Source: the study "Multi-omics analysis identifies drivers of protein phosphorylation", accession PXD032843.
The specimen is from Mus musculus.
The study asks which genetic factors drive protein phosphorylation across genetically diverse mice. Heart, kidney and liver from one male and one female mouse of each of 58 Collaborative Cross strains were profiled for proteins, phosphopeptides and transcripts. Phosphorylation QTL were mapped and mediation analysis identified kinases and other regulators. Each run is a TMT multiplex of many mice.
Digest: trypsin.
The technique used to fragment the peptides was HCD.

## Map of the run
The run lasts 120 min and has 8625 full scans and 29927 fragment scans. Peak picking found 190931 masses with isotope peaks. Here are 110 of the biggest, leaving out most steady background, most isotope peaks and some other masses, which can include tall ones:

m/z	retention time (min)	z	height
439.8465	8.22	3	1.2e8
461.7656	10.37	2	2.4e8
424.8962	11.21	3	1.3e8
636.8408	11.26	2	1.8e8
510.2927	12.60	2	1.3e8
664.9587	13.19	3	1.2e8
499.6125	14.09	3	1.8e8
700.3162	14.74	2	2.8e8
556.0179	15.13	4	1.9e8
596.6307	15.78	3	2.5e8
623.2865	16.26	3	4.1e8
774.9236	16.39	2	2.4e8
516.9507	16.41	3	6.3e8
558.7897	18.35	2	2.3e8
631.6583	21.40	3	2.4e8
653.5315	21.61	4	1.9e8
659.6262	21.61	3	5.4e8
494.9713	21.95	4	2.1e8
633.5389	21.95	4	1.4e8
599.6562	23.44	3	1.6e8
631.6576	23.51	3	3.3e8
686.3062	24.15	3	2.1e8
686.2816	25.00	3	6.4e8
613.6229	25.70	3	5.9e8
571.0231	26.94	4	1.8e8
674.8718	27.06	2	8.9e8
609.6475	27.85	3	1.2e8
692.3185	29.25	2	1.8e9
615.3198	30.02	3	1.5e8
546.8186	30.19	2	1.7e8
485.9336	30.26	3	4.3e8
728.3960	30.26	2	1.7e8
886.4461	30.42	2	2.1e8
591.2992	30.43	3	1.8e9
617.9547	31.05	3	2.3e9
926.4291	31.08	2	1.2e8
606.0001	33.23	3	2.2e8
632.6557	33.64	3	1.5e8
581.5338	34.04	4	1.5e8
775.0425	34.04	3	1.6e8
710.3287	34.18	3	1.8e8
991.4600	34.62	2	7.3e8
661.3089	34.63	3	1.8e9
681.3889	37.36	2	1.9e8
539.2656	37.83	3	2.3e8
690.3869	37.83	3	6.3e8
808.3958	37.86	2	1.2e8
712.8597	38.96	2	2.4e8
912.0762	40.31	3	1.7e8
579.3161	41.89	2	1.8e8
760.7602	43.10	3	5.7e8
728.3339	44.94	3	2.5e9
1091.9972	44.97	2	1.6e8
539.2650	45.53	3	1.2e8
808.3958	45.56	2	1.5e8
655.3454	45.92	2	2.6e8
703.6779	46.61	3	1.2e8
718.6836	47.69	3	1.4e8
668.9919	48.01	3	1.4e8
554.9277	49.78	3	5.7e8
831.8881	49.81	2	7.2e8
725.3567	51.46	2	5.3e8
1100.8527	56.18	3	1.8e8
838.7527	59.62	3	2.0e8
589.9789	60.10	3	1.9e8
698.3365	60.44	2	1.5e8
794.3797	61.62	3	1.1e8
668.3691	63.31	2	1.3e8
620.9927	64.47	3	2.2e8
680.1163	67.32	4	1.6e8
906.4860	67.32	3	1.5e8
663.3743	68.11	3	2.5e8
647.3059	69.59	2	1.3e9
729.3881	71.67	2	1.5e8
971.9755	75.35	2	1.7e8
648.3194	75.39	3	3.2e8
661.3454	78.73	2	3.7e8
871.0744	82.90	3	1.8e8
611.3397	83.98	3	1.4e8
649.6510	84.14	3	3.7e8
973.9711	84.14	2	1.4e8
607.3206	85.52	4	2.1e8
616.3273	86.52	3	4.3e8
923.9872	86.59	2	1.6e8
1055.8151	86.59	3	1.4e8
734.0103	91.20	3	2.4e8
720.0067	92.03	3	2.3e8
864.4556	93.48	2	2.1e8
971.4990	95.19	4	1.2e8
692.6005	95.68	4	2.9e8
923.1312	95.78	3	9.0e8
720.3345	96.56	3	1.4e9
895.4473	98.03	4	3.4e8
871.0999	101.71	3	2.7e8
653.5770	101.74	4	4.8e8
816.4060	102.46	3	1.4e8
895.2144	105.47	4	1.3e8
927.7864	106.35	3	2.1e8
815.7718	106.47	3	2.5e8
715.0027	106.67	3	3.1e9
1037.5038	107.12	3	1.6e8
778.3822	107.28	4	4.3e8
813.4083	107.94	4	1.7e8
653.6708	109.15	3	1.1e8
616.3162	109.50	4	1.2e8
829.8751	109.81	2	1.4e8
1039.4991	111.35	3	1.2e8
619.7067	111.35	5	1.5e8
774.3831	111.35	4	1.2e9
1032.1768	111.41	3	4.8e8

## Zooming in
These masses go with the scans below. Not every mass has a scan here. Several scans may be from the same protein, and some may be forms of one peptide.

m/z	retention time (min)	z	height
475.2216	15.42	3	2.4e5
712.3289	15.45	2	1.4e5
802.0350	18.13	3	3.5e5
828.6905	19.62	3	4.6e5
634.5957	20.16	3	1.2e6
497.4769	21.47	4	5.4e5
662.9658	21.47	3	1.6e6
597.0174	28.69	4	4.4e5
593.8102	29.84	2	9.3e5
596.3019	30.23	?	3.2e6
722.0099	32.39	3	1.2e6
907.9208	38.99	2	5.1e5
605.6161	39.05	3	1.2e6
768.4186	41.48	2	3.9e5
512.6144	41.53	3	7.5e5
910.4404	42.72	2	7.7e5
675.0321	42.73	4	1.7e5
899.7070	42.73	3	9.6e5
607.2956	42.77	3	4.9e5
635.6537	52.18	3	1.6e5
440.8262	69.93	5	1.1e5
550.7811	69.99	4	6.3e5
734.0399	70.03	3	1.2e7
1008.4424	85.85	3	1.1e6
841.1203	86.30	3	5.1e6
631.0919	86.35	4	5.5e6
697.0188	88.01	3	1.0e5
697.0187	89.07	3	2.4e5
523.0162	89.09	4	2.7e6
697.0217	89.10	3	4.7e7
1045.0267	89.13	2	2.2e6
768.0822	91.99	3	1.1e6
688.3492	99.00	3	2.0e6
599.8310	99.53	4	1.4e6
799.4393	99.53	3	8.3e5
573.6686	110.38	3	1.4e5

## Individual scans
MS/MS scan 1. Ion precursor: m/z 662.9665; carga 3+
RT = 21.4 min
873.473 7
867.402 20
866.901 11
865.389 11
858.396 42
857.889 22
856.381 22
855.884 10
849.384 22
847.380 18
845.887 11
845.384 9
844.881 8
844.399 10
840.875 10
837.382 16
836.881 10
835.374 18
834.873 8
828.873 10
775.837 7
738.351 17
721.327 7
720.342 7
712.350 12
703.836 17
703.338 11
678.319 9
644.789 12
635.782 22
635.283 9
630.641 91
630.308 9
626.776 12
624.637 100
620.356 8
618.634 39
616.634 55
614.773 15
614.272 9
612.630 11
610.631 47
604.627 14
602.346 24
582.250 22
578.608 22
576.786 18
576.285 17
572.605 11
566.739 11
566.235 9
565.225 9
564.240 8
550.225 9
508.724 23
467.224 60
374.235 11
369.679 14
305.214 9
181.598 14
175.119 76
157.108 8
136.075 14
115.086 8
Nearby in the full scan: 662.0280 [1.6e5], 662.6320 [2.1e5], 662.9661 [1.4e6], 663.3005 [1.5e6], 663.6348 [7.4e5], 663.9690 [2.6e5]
Fragment annotation:
175.12  y1 +R
467.22  y3 +YE
582.25  y4 +D
738.35  y5 +R
369.68  y5^2+
508.72  y7^2+ +YD
566.24  y8^2+ +D
157.11  y1-H2O
564.24  y4-H2O
565.23  y4-NH3
720.34  y5-H2O
721.33  y5-NH3
835.37  y6-H2O
635.28  y9-H2O^2+
602.35  b3-H3PO4
873.47  b5-H3PO4
576.29  b7-H3PO4^2+
630.31  p-H3PO4^3+
550.23  internal DRDY
136.08  imm(Y)
305.21  intact tag
566.74  y8^2+ M+1
576.79  b7-H3PO4^2+ M+1
Best match: [TMTpro]-S[Phospho]IDRDYDRDYER, high, 99%

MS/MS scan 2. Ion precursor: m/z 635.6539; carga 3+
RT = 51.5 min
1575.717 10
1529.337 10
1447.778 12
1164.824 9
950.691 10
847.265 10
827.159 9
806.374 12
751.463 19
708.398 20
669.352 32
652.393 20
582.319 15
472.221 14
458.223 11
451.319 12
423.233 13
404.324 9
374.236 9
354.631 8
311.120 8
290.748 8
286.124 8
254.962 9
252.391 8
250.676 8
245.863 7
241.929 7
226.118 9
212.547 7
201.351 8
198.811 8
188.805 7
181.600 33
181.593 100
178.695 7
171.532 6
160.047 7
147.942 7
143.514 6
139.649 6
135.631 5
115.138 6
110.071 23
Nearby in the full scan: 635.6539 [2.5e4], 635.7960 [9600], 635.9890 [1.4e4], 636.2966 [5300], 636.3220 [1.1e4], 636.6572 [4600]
Fragment annotation:
451.32  y1 +K[TMTpro]
652.39  y3 +SN
751.46  y4 +V
472.22  b1 +[TMTpro]-S[Phospho]
806.37  b5-H3PO4
110.07  imm(H)
Best match: [TMTpro]-S[Phospho]PS[Phospho]PAHIVSNK[TMTpro], high, 99%

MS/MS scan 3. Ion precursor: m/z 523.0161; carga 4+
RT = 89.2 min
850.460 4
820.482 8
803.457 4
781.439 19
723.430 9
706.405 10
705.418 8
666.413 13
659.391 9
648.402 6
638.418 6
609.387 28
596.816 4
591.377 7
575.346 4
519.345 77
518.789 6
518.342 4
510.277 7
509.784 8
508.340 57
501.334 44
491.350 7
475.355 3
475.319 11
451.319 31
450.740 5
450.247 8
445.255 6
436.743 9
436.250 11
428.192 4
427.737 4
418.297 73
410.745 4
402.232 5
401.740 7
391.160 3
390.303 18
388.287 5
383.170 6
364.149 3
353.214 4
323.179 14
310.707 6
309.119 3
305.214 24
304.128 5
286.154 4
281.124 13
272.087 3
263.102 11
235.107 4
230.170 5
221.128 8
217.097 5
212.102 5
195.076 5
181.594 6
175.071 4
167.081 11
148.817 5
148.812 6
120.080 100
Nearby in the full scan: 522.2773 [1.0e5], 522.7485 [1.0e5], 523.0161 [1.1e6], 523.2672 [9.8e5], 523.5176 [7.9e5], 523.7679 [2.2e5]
Fragment annotation:
451.32  y1 +K[TMTpro]
508.34  y2 +G
609.39  y3 +T
723.43  y4 +N
820.48  y5 +P
410.75  y5^2+
418.30  b1 +[TMTpro]-L
519.35  b2 +T
666.41  b3 +F
781.44  b4 +D
591.38  y3-H2O
705.42  y4-H2O
706.41  y4-NH3
353.21  y4-H2O^2+
803.46  y5-NH3
401.74  y5-H2O^2+
402.23  y5-NH3^2+
445.26  y6-H3PO4^2+
518.79  y7-H3PO4^2+
501.33  b2-H2O
648.40  b3-H2O
850.46  b5-H2O
390.30  a1
491.35  a2
638.42  a3
175.07  internal SS
212.10  internal PN
217.10  internal SF-H2O
235.11  internal SF
263.10  internal FD
364.15  internal TFD
120.08  imm(F)
305.21  intact tag
Best match: [TMTpro]-LTFDSSFS[Phospho]PNTGK[TMTpro], fairly high, 95%

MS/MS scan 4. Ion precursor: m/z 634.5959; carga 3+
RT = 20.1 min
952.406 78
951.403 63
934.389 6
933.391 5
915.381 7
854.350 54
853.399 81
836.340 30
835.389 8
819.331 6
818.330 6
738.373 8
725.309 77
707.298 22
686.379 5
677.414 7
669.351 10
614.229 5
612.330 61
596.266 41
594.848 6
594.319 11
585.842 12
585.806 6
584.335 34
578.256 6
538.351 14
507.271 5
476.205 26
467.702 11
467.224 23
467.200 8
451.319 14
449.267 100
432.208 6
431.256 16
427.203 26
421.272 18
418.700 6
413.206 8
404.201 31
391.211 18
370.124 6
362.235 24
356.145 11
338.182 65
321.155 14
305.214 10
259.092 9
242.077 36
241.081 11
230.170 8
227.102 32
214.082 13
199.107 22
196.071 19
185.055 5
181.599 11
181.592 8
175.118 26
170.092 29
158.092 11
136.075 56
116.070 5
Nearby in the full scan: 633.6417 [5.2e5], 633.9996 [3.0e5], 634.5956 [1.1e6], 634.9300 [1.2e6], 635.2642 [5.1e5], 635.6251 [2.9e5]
Fragment annotation:
175.12  y1 +R
338.18  y2 +Y
467.22  y3 +E
596.27  y4 +E
725.31  y5 +E
854.35  y6 +E
951.40  y7 +P
476.21  y7^2+
362.24  b1 +[TMTpro]-G
449.27  b2 +S
612.33  b3 +Y
669.35  b4 +G
158.09  y1-NH3
321.16  y2-NH3
578.26  y4-H2O
707.30  y5-H2O
933.39  y7-H2O
467.20  y7-H2O^2+
431.26  b2-H2O
594.32  b3-H2O
738.37  b5-H3PO4
853.40  b6-H3PO4
421.27  a2
584.34  a3
199.11  internal PE-CO
227.10  internal PE
241.08  internal EE-H2O
259.09  internal EE
356.15  internal PEE
614.23  internal PEEEE
136.08  imm(Y)
305.21  intact tag
934.39  y7-H2O M+1
Best match: [TMTpro]-GSYGS[Phospho]DPEEEEYR, high, 99%

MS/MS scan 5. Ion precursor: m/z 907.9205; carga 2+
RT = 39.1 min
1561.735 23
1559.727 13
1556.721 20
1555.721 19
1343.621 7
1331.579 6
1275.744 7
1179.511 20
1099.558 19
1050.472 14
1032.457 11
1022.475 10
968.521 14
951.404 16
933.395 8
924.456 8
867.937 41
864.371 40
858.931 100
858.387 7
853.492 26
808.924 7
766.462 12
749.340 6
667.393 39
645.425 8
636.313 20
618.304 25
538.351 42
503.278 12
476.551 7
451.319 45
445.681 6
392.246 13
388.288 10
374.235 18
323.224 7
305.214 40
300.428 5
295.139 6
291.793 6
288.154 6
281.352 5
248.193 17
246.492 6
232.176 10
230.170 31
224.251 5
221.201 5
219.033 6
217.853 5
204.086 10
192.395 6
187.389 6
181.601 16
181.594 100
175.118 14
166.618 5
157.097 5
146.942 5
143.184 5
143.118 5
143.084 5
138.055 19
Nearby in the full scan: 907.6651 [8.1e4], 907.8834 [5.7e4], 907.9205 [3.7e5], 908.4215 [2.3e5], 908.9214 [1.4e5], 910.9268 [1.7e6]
Fragment annotation:
451.32  y1 +K[TMTpro]
538.35  y2 +S
667.39  y3 +E
766.46  y4 +V
853.49  y5 +S
968.52  y6 +D
1099.56  y7 +M
1343.62  y9 +ED
503.28  b2-H3PO4
618.30  b3-H3PO4
749.34  b4-H3PO4
864.37  b5-H3PO4
951.40  b6-H3PO4
1050.47  b7-H3PO4
1179.51  b8-H3PO4
858.93  p-H3PO4^2+
305.21  intact tag
Best match: [TMTpro]-S[Phospho]EDMDSVESK[TMTpro], high, 99%

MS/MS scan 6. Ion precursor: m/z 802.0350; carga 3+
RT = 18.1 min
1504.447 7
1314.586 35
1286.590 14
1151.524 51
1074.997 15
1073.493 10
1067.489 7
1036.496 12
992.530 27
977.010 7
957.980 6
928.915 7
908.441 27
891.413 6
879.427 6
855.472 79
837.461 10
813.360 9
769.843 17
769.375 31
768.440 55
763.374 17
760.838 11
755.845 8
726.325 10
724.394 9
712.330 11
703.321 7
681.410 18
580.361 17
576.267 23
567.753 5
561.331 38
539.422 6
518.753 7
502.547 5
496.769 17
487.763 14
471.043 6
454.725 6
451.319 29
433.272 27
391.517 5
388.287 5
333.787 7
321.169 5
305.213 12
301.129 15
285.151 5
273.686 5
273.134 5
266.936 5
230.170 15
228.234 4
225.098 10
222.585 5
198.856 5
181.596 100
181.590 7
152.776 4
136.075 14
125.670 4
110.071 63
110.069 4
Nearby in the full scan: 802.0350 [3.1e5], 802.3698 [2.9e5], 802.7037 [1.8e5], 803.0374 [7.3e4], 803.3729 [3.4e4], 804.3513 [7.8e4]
Fragment annotation:
451.32  y1 +K[TMTpro]
580.36  y2 +E
681.41  y3 +T
768.44  y4 +S
855.47  y5 +S
992.53  y6 +H
496.77  y6^2+
433.27  b1 +[TMTpro]-Q
561.33  b2 +Q
724.39  b3 +Y
837.46  y5-H2O
487.76  y6-H2O^2+
908.44  b5-H3PO4
1036.50  b6-H3PO4
1151.52  b7-H3PO4
1314.59  b8-H3PO4
726.33  b9-H3PO4^2+
769.84  b10-H3PO4^2+
813.36  b11-H3PO4^2+
769.38  p-H3PO4^3+
225.10  internal HS
273.13  internal YH-CO
301.13  internal YH
110.07  imm(H)
136.08  imm(Y)
305.21  intact tag
Best match: [TMTpro]-QQYS[Phospho]DQDYHSSTEK[TMTpro], high, 99%

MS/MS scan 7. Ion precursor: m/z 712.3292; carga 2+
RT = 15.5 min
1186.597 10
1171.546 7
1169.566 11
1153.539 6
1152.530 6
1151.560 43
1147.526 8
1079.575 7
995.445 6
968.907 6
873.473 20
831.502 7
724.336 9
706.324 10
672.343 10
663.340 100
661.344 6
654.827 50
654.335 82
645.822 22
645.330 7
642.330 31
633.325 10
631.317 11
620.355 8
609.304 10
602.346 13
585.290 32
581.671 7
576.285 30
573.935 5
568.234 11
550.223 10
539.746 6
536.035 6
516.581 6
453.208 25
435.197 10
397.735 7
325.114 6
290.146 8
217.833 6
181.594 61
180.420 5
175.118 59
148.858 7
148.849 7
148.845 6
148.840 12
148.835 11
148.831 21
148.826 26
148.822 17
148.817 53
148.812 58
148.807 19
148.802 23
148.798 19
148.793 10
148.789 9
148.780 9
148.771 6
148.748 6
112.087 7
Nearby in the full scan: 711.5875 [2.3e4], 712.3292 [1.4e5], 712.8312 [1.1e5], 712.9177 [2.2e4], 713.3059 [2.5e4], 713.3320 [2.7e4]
Fragment annotation:
175.12  y1 +R
290.15  y2 +D
453.21  y3 +Y
568.23  y4 +D
724.34  y5 +R
585.29  b2 +[TMTpro]-S[Phospho]I
435.20  y3-H2O
550.22  y4-H2O
706.32  y5-H2O
602.35  b3-H3PO4
873.47  b5-H3PO4
1151.56  b7-H3PO4
576.29  b7-H3PO4^2+
663.34  p-H3PO4^2+
112.09  imm(R-NH3)
Best match: [TMTpro]-S[Phospho]IDRDYDR, high, 99%

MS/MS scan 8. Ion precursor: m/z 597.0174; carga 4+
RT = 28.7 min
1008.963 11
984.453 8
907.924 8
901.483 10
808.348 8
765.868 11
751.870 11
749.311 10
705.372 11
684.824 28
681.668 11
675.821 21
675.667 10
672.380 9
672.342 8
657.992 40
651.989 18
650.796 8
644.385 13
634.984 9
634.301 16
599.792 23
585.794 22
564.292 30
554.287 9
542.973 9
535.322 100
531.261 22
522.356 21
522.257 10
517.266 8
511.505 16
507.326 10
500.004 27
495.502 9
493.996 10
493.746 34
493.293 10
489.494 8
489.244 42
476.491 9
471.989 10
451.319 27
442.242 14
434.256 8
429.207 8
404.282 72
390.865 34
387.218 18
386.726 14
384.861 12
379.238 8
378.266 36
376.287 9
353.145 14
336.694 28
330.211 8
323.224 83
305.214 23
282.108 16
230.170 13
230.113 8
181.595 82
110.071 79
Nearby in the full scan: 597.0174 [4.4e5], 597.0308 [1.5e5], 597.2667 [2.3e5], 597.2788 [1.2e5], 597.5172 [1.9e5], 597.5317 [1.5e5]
Fragment annotation: none
Best match: not identified

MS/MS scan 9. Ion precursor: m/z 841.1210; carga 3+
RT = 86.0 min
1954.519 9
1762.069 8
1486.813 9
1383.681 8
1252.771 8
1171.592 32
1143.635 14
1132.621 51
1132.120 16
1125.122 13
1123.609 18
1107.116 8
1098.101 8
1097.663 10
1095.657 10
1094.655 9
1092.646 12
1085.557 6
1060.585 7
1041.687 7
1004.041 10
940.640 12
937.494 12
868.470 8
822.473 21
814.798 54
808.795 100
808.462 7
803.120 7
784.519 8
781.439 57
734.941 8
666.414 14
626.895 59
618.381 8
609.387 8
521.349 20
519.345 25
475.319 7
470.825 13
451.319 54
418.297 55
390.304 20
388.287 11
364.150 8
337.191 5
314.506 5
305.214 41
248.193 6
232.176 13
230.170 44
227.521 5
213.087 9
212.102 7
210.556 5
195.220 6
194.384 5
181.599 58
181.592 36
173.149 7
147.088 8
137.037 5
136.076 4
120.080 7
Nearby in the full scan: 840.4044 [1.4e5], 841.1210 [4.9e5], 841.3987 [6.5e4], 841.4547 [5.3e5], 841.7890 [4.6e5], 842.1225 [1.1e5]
Relative to scan 3, this peptide measures about 432.31 Da heavier. Recurring here: scan 3's b1, b2, b3, b4 and y1. Moved by the same mass, divided by the ion's charge: that scan's y2 to 940.64 (y3 here), y3 to 1041.69 (y4 here), y5^2+ to 626.90 (y6^2+ here).
Fragment annotation:
451.32  y1 +K[TMTpro]
940.64  y3 +GK[TMTpro]
470.83  y3^2+
1041.69  y4 +T
521.35  y4^2+
626.90  y6^2+ +PN
418.30  b1 +[TMTpro]-L
519.35  b2 +T
666.41  b3 +F
781.44  b4 +D
868.47  b5 +S
618.38  y6-NH3^2+
734.94  y8-H3PO4^2+
937.49  b6-H2O
1171.59  b8-H3PO4
390.30  a1
808.46  p-H3PO4^3+
364.15  internal TFD
120.08  imm(F)
305.21  intact tag
Best match: [TMTpro]-LTFDSSFS[Phospho]PNTGK[TMTpro]K[TMTpro], fairly high, 90%; else [TMTpro]-LTFDSS[Phospho]FSPNTGK[TMTpro]K[TMTpro], very low, 5%
The fragments leave the site open.

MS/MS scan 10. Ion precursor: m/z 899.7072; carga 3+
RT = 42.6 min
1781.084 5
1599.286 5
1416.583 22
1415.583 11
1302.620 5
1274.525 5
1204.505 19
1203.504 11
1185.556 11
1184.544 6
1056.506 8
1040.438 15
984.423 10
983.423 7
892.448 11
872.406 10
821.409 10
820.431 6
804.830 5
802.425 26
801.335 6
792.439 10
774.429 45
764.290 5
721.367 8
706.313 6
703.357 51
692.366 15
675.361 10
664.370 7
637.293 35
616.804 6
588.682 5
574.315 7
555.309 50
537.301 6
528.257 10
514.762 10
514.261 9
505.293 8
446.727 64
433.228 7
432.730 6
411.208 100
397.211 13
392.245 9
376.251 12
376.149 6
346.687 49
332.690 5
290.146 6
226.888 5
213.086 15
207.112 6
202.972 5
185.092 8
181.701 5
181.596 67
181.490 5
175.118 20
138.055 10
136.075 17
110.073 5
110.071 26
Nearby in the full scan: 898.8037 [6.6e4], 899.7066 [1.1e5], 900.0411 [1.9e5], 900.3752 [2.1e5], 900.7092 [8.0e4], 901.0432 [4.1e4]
Fragment annotation:
175.12  y1 +R
290.15  y2 +D
637.29  y5 +PSY
392.25  b1 +[TMTpro]-S
555.31  b2 +Y
692.37  b3 +H
346.69  b3^2+
821.41  b4 +E
411.21  b4^2+
892.45  b5 +A
446.73  b5^2+
528.26  b6^2+ +Y
1184.54  b7 +E
706.31  y6-H3PO4
983.42  y9-H3PO4
1040.44  y10-H3PO4
1203.50  y11-H3PO4
1415.58  y13-H3PO4
537.30  b2-H2O
664.37  a3
185.09  internal PS
213.09  internal PD
376.15  internal PDY
110.07  imm(H)
136.08  imm(Y)
Best match: [TMTpro]-SYHEAYEPDYGGGYS[Phospho]PSYDR, high, 99%

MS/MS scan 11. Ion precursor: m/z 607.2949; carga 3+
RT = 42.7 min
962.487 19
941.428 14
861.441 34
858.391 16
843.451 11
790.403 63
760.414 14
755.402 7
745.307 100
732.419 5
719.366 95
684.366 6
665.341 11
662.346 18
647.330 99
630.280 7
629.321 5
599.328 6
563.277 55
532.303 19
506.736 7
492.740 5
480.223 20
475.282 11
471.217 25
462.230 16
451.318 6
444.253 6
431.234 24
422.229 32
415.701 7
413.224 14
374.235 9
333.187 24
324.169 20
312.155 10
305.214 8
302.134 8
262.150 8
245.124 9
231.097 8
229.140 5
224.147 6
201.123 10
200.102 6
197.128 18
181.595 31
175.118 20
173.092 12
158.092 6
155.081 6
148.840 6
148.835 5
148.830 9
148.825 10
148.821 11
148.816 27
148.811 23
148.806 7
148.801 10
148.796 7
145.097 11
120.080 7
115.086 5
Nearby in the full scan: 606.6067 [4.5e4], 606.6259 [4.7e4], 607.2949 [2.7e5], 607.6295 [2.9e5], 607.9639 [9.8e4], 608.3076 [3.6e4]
Fragment annotation:
175.12  y1 +R
262.15  y2 +S
333.19  y3 +A
462.23  y4 +E
563.28  y5 +T
662.35  y6 +V
719.37  y7 +G
790.40  y8 +A
861.44  y9 +A
962.49  y10 +T
630.28  b3 +[TMTpro]-S[Phospho]TG
745.31  b4 +D
858.39  b5 +I
158.09  y1-NH3
245.12  y2-NH3
475.28  b2-H3PO4
532.30  b3-H3PO4
647.33  b4-H3PO4
760.41  b5-H3PO4
941.43  b6-H2O
145.10  internal TA-CO
155.08  internal TA-H2O
173.09  internal TA
200.10  internal AAG
201.12  internal VT
231.10  internal TE
302.13  internal TEA
305.21  intact tag
Best match: [TMTpro]-S[Phospho]TGDITAAGVTEASR, medium, 80%; else [TMTpro]-ST[Phospho]GDITAAGVTEASR, very low, 15%
The fragments leave the site open.

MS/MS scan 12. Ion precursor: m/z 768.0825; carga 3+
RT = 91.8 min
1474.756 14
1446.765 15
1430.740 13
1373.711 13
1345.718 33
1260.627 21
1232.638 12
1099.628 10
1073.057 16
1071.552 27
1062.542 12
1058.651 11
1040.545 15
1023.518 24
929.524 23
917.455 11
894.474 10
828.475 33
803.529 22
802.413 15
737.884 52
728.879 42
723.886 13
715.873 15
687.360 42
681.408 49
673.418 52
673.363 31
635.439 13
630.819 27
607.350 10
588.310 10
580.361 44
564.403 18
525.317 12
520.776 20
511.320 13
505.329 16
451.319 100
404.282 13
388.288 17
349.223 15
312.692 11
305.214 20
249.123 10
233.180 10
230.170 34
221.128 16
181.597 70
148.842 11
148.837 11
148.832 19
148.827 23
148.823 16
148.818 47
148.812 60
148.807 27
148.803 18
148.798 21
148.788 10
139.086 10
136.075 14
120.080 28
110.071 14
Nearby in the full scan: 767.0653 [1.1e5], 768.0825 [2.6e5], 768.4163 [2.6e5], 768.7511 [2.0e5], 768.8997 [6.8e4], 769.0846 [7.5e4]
Fragment annotation:
451.32  y1 +K[TMTpro]
580.36  y2 +E
681.41  y3 +T
828.48  y4 +F
929.52  y5 +T
1099.63  y7 +GL
312.69  b2^2+ +[TMTpro]-YR
1040.55  b5 +WTE
520.78  b5^2+
1260.63  b7 +YG
630.82  b7^2+
1373.71  b8 +L
687.36  b8^2+
1474.76  b9 +T
737.88  b9^2+
607.35  b2-NH3
894.47  b4-NH3
1023.52  b5-NH3
728.88  b9-H2O^2+
802.41  b10-H2O^2+
917.46  b12-H2O^2+
1232.64  a7
1345.72  a8
1446.77  a9
221.13  internal TF-CO
249.12  internal TF
120.08  imm(F)
136.08  imm(Y)
305.21  intact tag
Best match: [TMTpro]-YRWTEYGLTFTEK[TMTpro], high, 99%

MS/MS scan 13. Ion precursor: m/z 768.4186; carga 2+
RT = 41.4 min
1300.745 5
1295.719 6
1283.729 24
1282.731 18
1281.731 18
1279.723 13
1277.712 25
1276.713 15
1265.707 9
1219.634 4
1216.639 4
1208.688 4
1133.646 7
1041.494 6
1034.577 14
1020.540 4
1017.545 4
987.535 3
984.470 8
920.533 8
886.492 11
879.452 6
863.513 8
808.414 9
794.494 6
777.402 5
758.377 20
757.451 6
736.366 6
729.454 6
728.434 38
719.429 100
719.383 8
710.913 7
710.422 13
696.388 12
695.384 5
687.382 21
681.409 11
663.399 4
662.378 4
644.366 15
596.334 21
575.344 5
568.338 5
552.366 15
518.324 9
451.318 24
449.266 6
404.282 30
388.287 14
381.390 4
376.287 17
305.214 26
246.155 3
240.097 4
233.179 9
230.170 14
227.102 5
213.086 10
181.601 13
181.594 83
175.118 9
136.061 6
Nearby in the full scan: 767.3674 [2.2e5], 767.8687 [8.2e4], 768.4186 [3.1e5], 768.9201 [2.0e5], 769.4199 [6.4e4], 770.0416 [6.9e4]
Fragment annotation:
451.32  y1 +K[TMTpro]
552.37  y2 +T
681.41  y3 +E
794.49  y4 +L
404.28  b1 +[TMTpro]-V
518.32  b2 +N
575.34  b3 +G
984.47  b6 +S[Phospho]LE
663.40  y3-H2O
863.51  y5-H3PO4
920.53  y6-H3PO4
1034.58  y7-H3PO4
644.37  b4-H3PO4
757.45  b5-H3PO4
886.49  b6-H3PO4
987.54  b7-H3PO4
376.29  a1
719.43  p-H3PO4^2+
305.21  intact tag
Best match: [TMTpro]-VNGS[Phospho]LETK[TMTpro], high, 99%

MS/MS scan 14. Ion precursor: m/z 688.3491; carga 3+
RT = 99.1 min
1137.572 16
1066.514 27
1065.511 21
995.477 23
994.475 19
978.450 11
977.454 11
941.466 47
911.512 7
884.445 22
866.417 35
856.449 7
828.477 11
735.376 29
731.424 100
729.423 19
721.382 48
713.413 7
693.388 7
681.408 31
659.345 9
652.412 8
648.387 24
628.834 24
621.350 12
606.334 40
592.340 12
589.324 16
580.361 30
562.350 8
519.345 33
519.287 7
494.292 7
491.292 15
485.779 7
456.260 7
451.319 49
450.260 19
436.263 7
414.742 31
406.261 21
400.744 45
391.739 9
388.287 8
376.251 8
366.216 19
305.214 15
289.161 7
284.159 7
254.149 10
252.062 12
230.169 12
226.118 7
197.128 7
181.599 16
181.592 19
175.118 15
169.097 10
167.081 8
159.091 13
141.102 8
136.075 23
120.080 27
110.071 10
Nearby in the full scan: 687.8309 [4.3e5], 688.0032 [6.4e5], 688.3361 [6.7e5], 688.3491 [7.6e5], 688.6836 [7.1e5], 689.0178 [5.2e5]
Relative to scan 12, this peptide measures about 239.20 Da lighter. Shared peaks include scan 12's y1, y2, y3 and y4.
Fragment annotation:
451.32  y1 +K[TMTpro]
580.36  y2 +E
681.41  y3 +T
828.48  y4 +F
414.74  y4^2+
491.29  b1 +[TMTpro]-W
592.34  b2 +T
721.38  b3 +E
884.45  b4 +Y
941.47  b5 +G
562.35  y2-H2O
911.51  y5-H3PO4
456.26  y5-H3PO4^2+
693.39  a3
856.45  a4
120.08  imm(F)
136.08  imm(Y)
159.09  imm(W)
305.21  intact tag
Best match: [TMTpro]-WTEYGLT[Phospho]FTEK[TMTpro], high, 99%

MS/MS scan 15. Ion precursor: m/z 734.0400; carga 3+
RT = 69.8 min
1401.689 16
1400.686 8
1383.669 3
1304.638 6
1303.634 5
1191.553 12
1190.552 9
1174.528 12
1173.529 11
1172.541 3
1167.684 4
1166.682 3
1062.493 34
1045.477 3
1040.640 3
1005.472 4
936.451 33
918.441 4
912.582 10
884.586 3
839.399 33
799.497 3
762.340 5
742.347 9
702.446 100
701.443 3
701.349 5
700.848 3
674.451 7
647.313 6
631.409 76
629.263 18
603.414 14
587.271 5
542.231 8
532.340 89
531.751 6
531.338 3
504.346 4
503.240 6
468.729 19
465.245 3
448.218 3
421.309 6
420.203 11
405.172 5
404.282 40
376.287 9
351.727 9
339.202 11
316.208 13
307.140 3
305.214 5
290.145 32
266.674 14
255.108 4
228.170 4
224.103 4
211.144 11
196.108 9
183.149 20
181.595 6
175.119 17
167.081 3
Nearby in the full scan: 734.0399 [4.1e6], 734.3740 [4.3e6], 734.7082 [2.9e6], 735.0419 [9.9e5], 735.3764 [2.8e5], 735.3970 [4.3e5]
Fragment annotation:
175.12  y1 +R
290.15  y2 +D
405.17  y3 +D
542.23  y4 +H
629.26  y5 +S
742.35  y6 +L
839.40  y7 +P
420.20  y7^2+
936.45  y8 +P
468.73  y8^2+
404.28  b1 +[TMTpro]-V
532.34  b2 +Q
631.41  b3 +V
702.45  b4 +A
799.50  b5 +P
912.58  b6 +L
1040.64  b7 +Q
918.44  y8-H2O
1005.47  y9-H3PO4
503.24  y9-H3PO4^2+
1062.49  y10-H3PO4
531.75  y10-H3PO4^2+
1190.55  y11-H3PO4
1303.63  y12-H3PO4
1400.69  y13-H3PO4
700.85  y13-H3PO4^2+
1166.68  b9-H3PO4
376.29  a1
504.35  a2
603.41  a3
674.45  a4
884.59  a6
183.15  internal PL-CO
211.14  internal PL
339.20  internal PLQ
647.31  internal PPLSHD
305.21  intact tag
701.35  y13-H3PO4^2+ M+1
1167.68  b9-H3PO4 M+1
1191.55  y11-H3PO4 M+1
1304.64  y12-H3PO4 M+1
Best match: [TMTpro]-VQVAPLQGS[Phospho]PPLSHDDR, high, 99%

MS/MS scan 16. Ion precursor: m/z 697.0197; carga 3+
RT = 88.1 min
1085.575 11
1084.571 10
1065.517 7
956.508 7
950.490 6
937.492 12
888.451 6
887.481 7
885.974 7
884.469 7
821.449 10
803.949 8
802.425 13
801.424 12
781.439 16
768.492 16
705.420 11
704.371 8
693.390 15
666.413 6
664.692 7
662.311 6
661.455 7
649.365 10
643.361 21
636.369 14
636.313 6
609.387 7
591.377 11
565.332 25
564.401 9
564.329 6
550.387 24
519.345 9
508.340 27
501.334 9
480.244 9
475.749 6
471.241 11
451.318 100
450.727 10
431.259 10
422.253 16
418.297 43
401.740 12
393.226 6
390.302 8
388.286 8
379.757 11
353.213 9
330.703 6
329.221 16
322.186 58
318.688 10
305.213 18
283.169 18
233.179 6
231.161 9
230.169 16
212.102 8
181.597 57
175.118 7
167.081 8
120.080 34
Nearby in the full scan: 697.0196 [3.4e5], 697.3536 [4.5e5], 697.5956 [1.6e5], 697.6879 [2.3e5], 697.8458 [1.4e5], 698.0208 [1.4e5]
Same neutral mass as scan 3, in a different charge state. A modification may sit on another residue here, which would move the fragments between the two sites. Recurring here: scan 3's b1, b2, b3, b4, y1 and y2.
Fragment annotation:
451.32  y1 +K[TMTpro]
508.34  y2 +G
450.73  y5^2+ +PNT[Phospho]
418.30  b1 +[TMTpro]-L
519.35  b2 +T
666.41  b3 +F
781.44  b4 +D
591.38  y3-H3PO4
705.42  y4-H3PO4
353.21  y4-H3PO4^2+
401.74  y5-H3PO4^2+
501.33  b2-H2O
937.49  b6-H2O
390.30  a1
120.08  imm(F)
305.21  intact tag
Best match: [TMTpro]-LTFDSSFSPNT[Phospho]GK[TMTpro], low, 60%; else [TMTpro]-LTFDSSFS[Phospho]PNTGK[TMTpro], very low, 20%; else [TMTpro]-LTFDS[Phospho]SFSPNTGK[TMTpro], very low, 10%; else [TMTpro]-LTFDSS[Phospho]FSPNTGK[TMTpro], very low, 10%
The fragments leave the site open.

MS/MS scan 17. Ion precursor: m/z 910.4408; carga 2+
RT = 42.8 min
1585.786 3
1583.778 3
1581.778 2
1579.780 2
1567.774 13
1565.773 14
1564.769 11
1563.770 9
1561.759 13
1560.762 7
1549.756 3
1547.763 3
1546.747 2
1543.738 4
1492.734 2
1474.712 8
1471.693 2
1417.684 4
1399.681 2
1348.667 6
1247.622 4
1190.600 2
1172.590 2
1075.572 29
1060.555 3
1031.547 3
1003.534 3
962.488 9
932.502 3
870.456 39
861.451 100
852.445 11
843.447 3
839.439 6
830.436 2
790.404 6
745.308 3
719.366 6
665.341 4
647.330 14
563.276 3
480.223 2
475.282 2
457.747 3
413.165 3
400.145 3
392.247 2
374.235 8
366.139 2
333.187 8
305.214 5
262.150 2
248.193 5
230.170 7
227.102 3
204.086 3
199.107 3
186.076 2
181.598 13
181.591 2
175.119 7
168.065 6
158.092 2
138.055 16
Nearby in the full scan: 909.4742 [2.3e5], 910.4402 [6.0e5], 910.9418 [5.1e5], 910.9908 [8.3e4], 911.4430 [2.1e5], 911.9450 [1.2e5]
Fragment annotation:
175.12  y1 +R
262.15  y2 +S
333.19  y3 +A
563.28  y5 +TE
719.37  y7 +GV
790.40  y8 +A
962.49  y10 +TA
1075.57  y11 +I
1190.60  y12 +D
1247.62  y13 +G
1348.67  y14 +T
745.31  b4
158.09  y1-NH3
1172.59  y12-H2O
475.28  b2-H3PO4
647.33  b4-H3PO4
932.50  b7-H3PO4
1003.53  b8-H3PO4
1060.56  b9-H3PO4
305.21  intact tag
Best match: [TMTpro]-S[Phospho]TGDITAAGVTEASR, fairly high, 95%

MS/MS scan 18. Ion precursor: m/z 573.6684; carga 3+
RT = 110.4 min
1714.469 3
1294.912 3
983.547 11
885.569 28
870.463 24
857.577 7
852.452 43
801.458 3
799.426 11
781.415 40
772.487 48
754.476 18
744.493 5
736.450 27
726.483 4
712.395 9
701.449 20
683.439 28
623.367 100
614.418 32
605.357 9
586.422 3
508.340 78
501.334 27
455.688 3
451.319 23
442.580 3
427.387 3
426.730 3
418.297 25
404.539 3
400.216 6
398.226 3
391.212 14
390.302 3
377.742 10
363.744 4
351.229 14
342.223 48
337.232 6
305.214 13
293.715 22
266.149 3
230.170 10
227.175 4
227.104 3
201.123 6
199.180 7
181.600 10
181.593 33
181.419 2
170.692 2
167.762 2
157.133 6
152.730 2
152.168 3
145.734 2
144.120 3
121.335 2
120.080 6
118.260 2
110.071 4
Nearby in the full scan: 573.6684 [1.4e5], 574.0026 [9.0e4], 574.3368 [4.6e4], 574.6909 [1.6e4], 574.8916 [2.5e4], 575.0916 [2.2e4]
Fragment annotation:
451.32  y1 +K[TMTpro]
508.34  y2 +G
623.37  y3 +D
736.45  y4 +L
418.30  b1 +[TMTpro]-L
712.40  b3 +T[Phospho]L
799.43  b4 +S
870.46  b5 +A
983.55  b6 +L
605.36  y3-H2O
501.33  b2-H3PO4
614.42  b3-H3PO4
701.45  b4-H3PO4
781.42  b4-H2O
772.49  b5-H3PO4
852.45  b5-H2O
885.57  b6-H3PO4
390.30  a1
199.18  internal LL-CO
201.12  internal LS
227.18  internal LL
305.21  intact tag
Best match: [TMTpro]-LT[Phospho]LSALLDGK[TMTpro], fairly high, 85%; else [TMTpro]-LT[Phospho]LSALIDGK[TMTpro], very low, 15%
The I/L forms fit the peaks equally well.

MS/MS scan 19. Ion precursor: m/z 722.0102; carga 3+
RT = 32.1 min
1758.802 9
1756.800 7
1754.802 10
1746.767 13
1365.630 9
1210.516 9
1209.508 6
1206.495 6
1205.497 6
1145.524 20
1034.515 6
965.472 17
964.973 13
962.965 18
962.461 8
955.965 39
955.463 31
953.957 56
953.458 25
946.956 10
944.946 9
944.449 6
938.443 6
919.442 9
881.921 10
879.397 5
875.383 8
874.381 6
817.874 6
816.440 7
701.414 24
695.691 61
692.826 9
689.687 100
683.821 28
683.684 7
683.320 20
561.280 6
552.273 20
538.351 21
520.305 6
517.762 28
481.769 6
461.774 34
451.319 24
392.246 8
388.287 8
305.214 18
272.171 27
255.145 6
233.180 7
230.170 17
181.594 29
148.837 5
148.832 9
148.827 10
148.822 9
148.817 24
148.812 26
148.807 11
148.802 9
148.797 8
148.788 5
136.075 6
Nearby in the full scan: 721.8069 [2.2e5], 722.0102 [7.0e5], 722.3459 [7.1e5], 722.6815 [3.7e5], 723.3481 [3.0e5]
Fragment annotation:
451.32  y1 +K[TMTpro]
538.35  y2 +S
701.41  y3 +Y
816.44  y4 +D
392.25  b1 +[TMTpro]-S
520.31  b2 +Q
1034.52  b6
517.76  b6^2+
552.27  b7-H3PO4^2+
1365.63  b9-H3PO4
683.32  b9-H3PO4^2+
136.08  imm(Y)
305.21  intact tag
683.82  b9-H3PO4^2+ M+1
Best match: [TMTpro]-SQNREDS[Phospho]FDYSK[TMTpro], high, 99%

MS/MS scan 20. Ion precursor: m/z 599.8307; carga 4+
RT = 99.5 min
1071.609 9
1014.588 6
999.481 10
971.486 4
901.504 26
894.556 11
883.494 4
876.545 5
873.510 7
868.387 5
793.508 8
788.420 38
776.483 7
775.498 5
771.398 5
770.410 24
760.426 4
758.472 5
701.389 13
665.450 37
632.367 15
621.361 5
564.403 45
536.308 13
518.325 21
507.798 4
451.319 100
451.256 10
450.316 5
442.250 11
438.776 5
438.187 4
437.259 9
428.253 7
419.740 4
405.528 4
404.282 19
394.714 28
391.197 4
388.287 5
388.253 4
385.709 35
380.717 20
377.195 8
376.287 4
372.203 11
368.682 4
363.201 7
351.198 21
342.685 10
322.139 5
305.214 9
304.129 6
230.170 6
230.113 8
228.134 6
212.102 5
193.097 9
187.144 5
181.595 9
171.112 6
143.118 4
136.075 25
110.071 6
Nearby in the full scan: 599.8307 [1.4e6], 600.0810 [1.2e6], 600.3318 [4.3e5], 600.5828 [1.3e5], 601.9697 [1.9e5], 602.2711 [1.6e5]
Fragment annotation:
451.32  y1 +K[TMTpro]
564.40  y2 +L
665.45  y3 +T
793.51  y4 +Q
894.56  y5 +T
404.28  b1 +[TMTpro]-V
518.33  b2 +N
632.37  b3 +N
999.48  b6 +S[Phospho]SL
775.50  y4-H2O
776.48  y4-NH3
388.25  y4-H2O^2+
876.55  y5-H2O
438.78  y5-H2O^2+
701.39  b4-H3PO4
788.42  b5-H3PO4
868.39  b5-H2O
901.50  b6-H3PO4
1014.59  b7-H3PO4
1071.61  b8-H3PO4
376.29  a1
971.49  a6
143.12  internal IG-CO
171.11  internal IG
212.10  internal TQ-H2O
228.13  internal GLG
230.11  internal TQ
304.13  internal GYT-H2O
322.14  internal GYT
391.20  internal GLGY
136.08  imm(Y)
305.21  intact tag
Best match: [TMTpro]-VNNS[Phospho]SLIGLGYTQTLK[TMTpro], fairly high, 95%

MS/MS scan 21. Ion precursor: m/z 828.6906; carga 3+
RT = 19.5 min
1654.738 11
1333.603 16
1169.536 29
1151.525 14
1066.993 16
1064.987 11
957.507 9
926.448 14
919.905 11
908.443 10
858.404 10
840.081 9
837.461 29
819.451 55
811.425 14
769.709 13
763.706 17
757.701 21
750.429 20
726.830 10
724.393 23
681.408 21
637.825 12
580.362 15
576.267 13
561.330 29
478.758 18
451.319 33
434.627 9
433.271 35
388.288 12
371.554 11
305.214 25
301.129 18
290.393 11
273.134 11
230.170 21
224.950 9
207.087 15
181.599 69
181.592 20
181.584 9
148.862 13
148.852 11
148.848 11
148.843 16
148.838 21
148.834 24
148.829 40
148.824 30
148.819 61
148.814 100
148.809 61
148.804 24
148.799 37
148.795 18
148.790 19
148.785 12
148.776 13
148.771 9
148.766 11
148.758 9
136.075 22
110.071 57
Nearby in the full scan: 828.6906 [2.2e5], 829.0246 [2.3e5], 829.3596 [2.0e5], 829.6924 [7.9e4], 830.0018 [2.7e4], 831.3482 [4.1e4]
Relative to scan 6, the neutral mass is about 79.97 Da heavier. Recurring here: scan 6's b1, b2, b3, y1, y2 and y3.
Fragment annotation:
451.32  y1 +K[TMTpro]
580.36  y2 +E
681.41  y3 +T
433.27  b1 +[TMTpro]-Q
561.33  b2 +Q
724.39  b3 +Y
811.43  b4 +S
926.45  b5 +D
1169.54  b7 +QD
750.43  y4-H3PO4
837.46  y5-H3PO4
908.44  b5-H2O
1151.53  b7-H2O
110.07  imm(H)
136.08  imm(Y)
305.21  intact tag
Best match: [TMTpro]-QQYSDQDY[Phospho]HSS[Phospho]TEK[TMTpro], fairly high, 85%; else [TMTpro]-QQYSDQDY[Phospho]HS[Phospho]STEK[TMTpro], very low, 10%
The fragments leave the site open.

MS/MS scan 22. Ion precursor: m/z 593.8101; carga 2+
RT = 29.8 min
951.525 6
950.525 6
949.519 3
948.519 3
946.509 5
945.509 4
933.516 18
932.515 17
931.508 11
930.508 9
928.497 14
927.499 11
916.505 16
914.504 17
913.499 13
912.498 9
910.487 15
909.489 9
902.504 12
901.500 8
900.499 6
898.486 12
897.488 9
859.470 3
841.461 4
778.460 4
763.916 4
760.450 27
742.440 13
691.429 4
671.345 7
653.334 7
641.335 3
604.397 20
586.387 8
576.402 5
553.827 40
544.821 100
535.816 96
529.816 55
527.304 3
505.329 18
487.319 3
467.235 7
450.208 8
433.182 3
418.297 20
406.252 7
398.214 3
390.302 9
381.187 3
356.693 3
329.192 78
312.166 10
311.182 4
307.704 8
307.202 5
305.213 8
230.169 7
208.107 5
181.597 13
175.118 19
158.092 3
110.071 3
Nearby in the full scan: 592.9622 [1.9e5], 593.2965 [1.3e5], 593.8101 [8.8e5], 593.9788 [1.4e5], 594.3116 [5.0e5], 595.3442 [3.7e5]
Fragment annotation:
175.12  y1 +R
329.19  y3 +PG
418.30  b1 +[TMTpro]-I
505.33  b2 +S
604.40  b3 +V
691.43  b4 +S
158.09  y1-NH3
311.18  y3-H2O
312.17  y3-NH3
398.21  y4-H3PO4
671.35  y7-H3PO4
487.32  b2-H2O
586.39  b3-H2O
760.45  b5-H3PO4
390.30  a1
576.40  a3
544.82  p-H3PO4^2+
305.21  intact tag
Best match: [TMTpro]-ISVSS[Phospho]PGR, high, 99%

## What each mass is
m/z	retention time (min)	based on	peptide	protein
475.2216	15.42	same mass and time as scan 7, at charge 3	[TMTpro]-S[Phospho]IDRDYDR	Tjp2
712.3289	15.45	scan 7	[TMTpro]-S[Phospho]IDRDYDR	Tjp2
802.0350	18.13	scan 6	[TMTpro]-QQYS[Phospho]DQDYHSSTEK[TMTpro]	Tjp2
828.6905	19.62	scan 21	[TMTpro]-QQYSDQDY[Phospho]HSS[Phospho]TEK[TMTpro] (site uncertain)	Tjp2
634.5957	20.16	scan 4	[TMTpro]-GSYGS[Phospho]DPEEEEYR	Tjp2
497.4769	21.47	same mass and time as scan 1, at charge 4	[TMTpro]-S[Phospho]IDRDYDRDYER	Tjp2
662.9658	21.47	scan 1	[TMTpro]-S[Phospho]IDRDYDRDYER	Tjp2
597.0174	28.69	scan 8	unassigned	-
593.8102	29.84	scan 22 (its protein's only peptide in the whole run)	[TMTpro]-ISVSS[Phospho]PGR	Ppp1r37 (rests on one peptide)
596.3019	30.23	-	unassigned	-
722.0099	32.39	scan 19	[TMTpro]-SQNREDS[Phospho]FDYSK[TMTpro]	Tjp2
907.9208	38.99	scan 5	[TMTpro]-S[Phospho]EDMDSVESK[TMTpro]	Atf7ip
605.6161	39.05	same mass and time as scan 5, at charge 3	[TMTpro]-S[Phospho]EDMDSVESK[TMTpro]	Atf7ip
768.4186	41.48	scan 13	[TMTpro]-VNGS[Phospho]LETK[TMTpro]	Vdac1
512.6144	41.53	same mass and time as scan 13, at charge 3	[TMTpro]-VNGS[Phospho]LETK[TMTpro]	Vdac1
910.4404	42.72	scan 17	[TMTpro]-S[Phospho]TGDITAAGVTEASR	Tjp2
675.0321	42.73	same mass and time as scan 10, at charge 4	[TMTpro]-SYHEAYEPDYGGGYS[Phospho]PSYDR	Tjp2
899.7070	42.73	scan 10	[TMTpro]-SYHEAYEPDYGGGYS[Phospho]PSYDR	Tjp2
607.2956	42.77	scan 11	[TMTpro]-S[Phospho]TGDITAAGVTEASR (site uncertain)	Tjp2
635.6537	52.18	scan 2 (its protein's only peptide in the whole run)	[TMTpro]-S[Phospho]PS[Phospho]PAHIVSNK[TMTpro]	Tcf7l2 (rests on one peptide)
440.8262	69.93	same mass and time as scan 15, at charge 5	[TMTpro]-VQVAPLQGS[Phospho]PPLSHDDR	Tjp2
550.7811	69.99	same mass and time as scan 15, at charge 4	[TMTpro]-VQVAPLQGS[Phospho]PPLSHDDR	Tjp2
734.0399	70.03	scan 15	[TMTpro]-VQVAPLQGS[Phospho]PPLSHDDR	Tjp2
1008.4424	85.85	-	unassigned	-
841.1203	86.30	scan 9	[TMTpro]-LTFDSSFS[Phospho]PNTGK[TMTpro]K[TMTpro] (site uncertain)	Vdac1
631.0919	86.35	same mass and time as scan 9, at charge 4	[TMTpro]-LTFDSSFS[Phospho]PNTGK[TMTpro]K[TMTpro] (site uncertain)	Vdac1
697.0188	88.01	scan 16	[TMTpro]-LTFDSSFSPNT[Phospho]GK[TMTpro] (site uncertain)	Vdac1
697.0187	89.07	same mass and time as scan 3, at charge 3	[TMTpro]-LTFDSSFS[Phospho]PNTGK[TMTpro]	Vdac1
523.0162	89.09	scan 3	[TMTpro]-LTFDSSFS[Phospho]PNTGK[TMTpro]	Vdac1
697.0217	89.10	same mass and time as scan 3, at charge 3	[TMTpro]-LTFDSSFS[Phospho]PNTGK[TMTpro]	Vdac1
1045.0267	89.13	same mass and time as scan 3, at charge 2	[TMTpro]-LTFDSSFS[Phospho]PNTGK[TMTpro]	Vdac1
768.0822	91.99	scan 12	[TMTpro]-YRWTEYGLTFTEK[TMTpro]	Vdac1
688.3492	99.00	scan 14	[TMTpro]-WTEYGLT[Phospho]FTEK[TMTpro]	Vdac1
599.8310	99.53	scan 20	[TMTpro]-VNNS[Phospho]SLIGLGYTQTLK[TMTpro]	Vdac1
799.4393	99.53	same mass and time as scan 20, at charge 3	[TMTpro]-VNNS[Phospho]SLIGLGYTQTLK[TMTpro]	Vdac1
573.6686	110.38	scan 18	[TMTpro]-LT[Phospho]LSALLDGK[TMTpro]	Vdac1 (or a close relative)

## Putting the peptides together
- Scans 1, 4, 6, 7, 10, 11, 15, 17, 19 and 21: 8 peptides of Tight junction protein 2 (Tjp2, Q9Z0U1). These scans cover residues 99-115, 213-244, 401-414, 441-455, 982-993 and 1132-1144 of its 1167 residues.
- Scans 3, 9, 12, 13, 14, 16, 18 and 20: 7 peptides of Non-selective voltage-gated ion channel VDAC1 (Vdac1, Q60932). These scans cover residues 67-87, 110-123, 250-265 and 270-279 of its 296 residues. 1 of the peptides could also come from a close relative.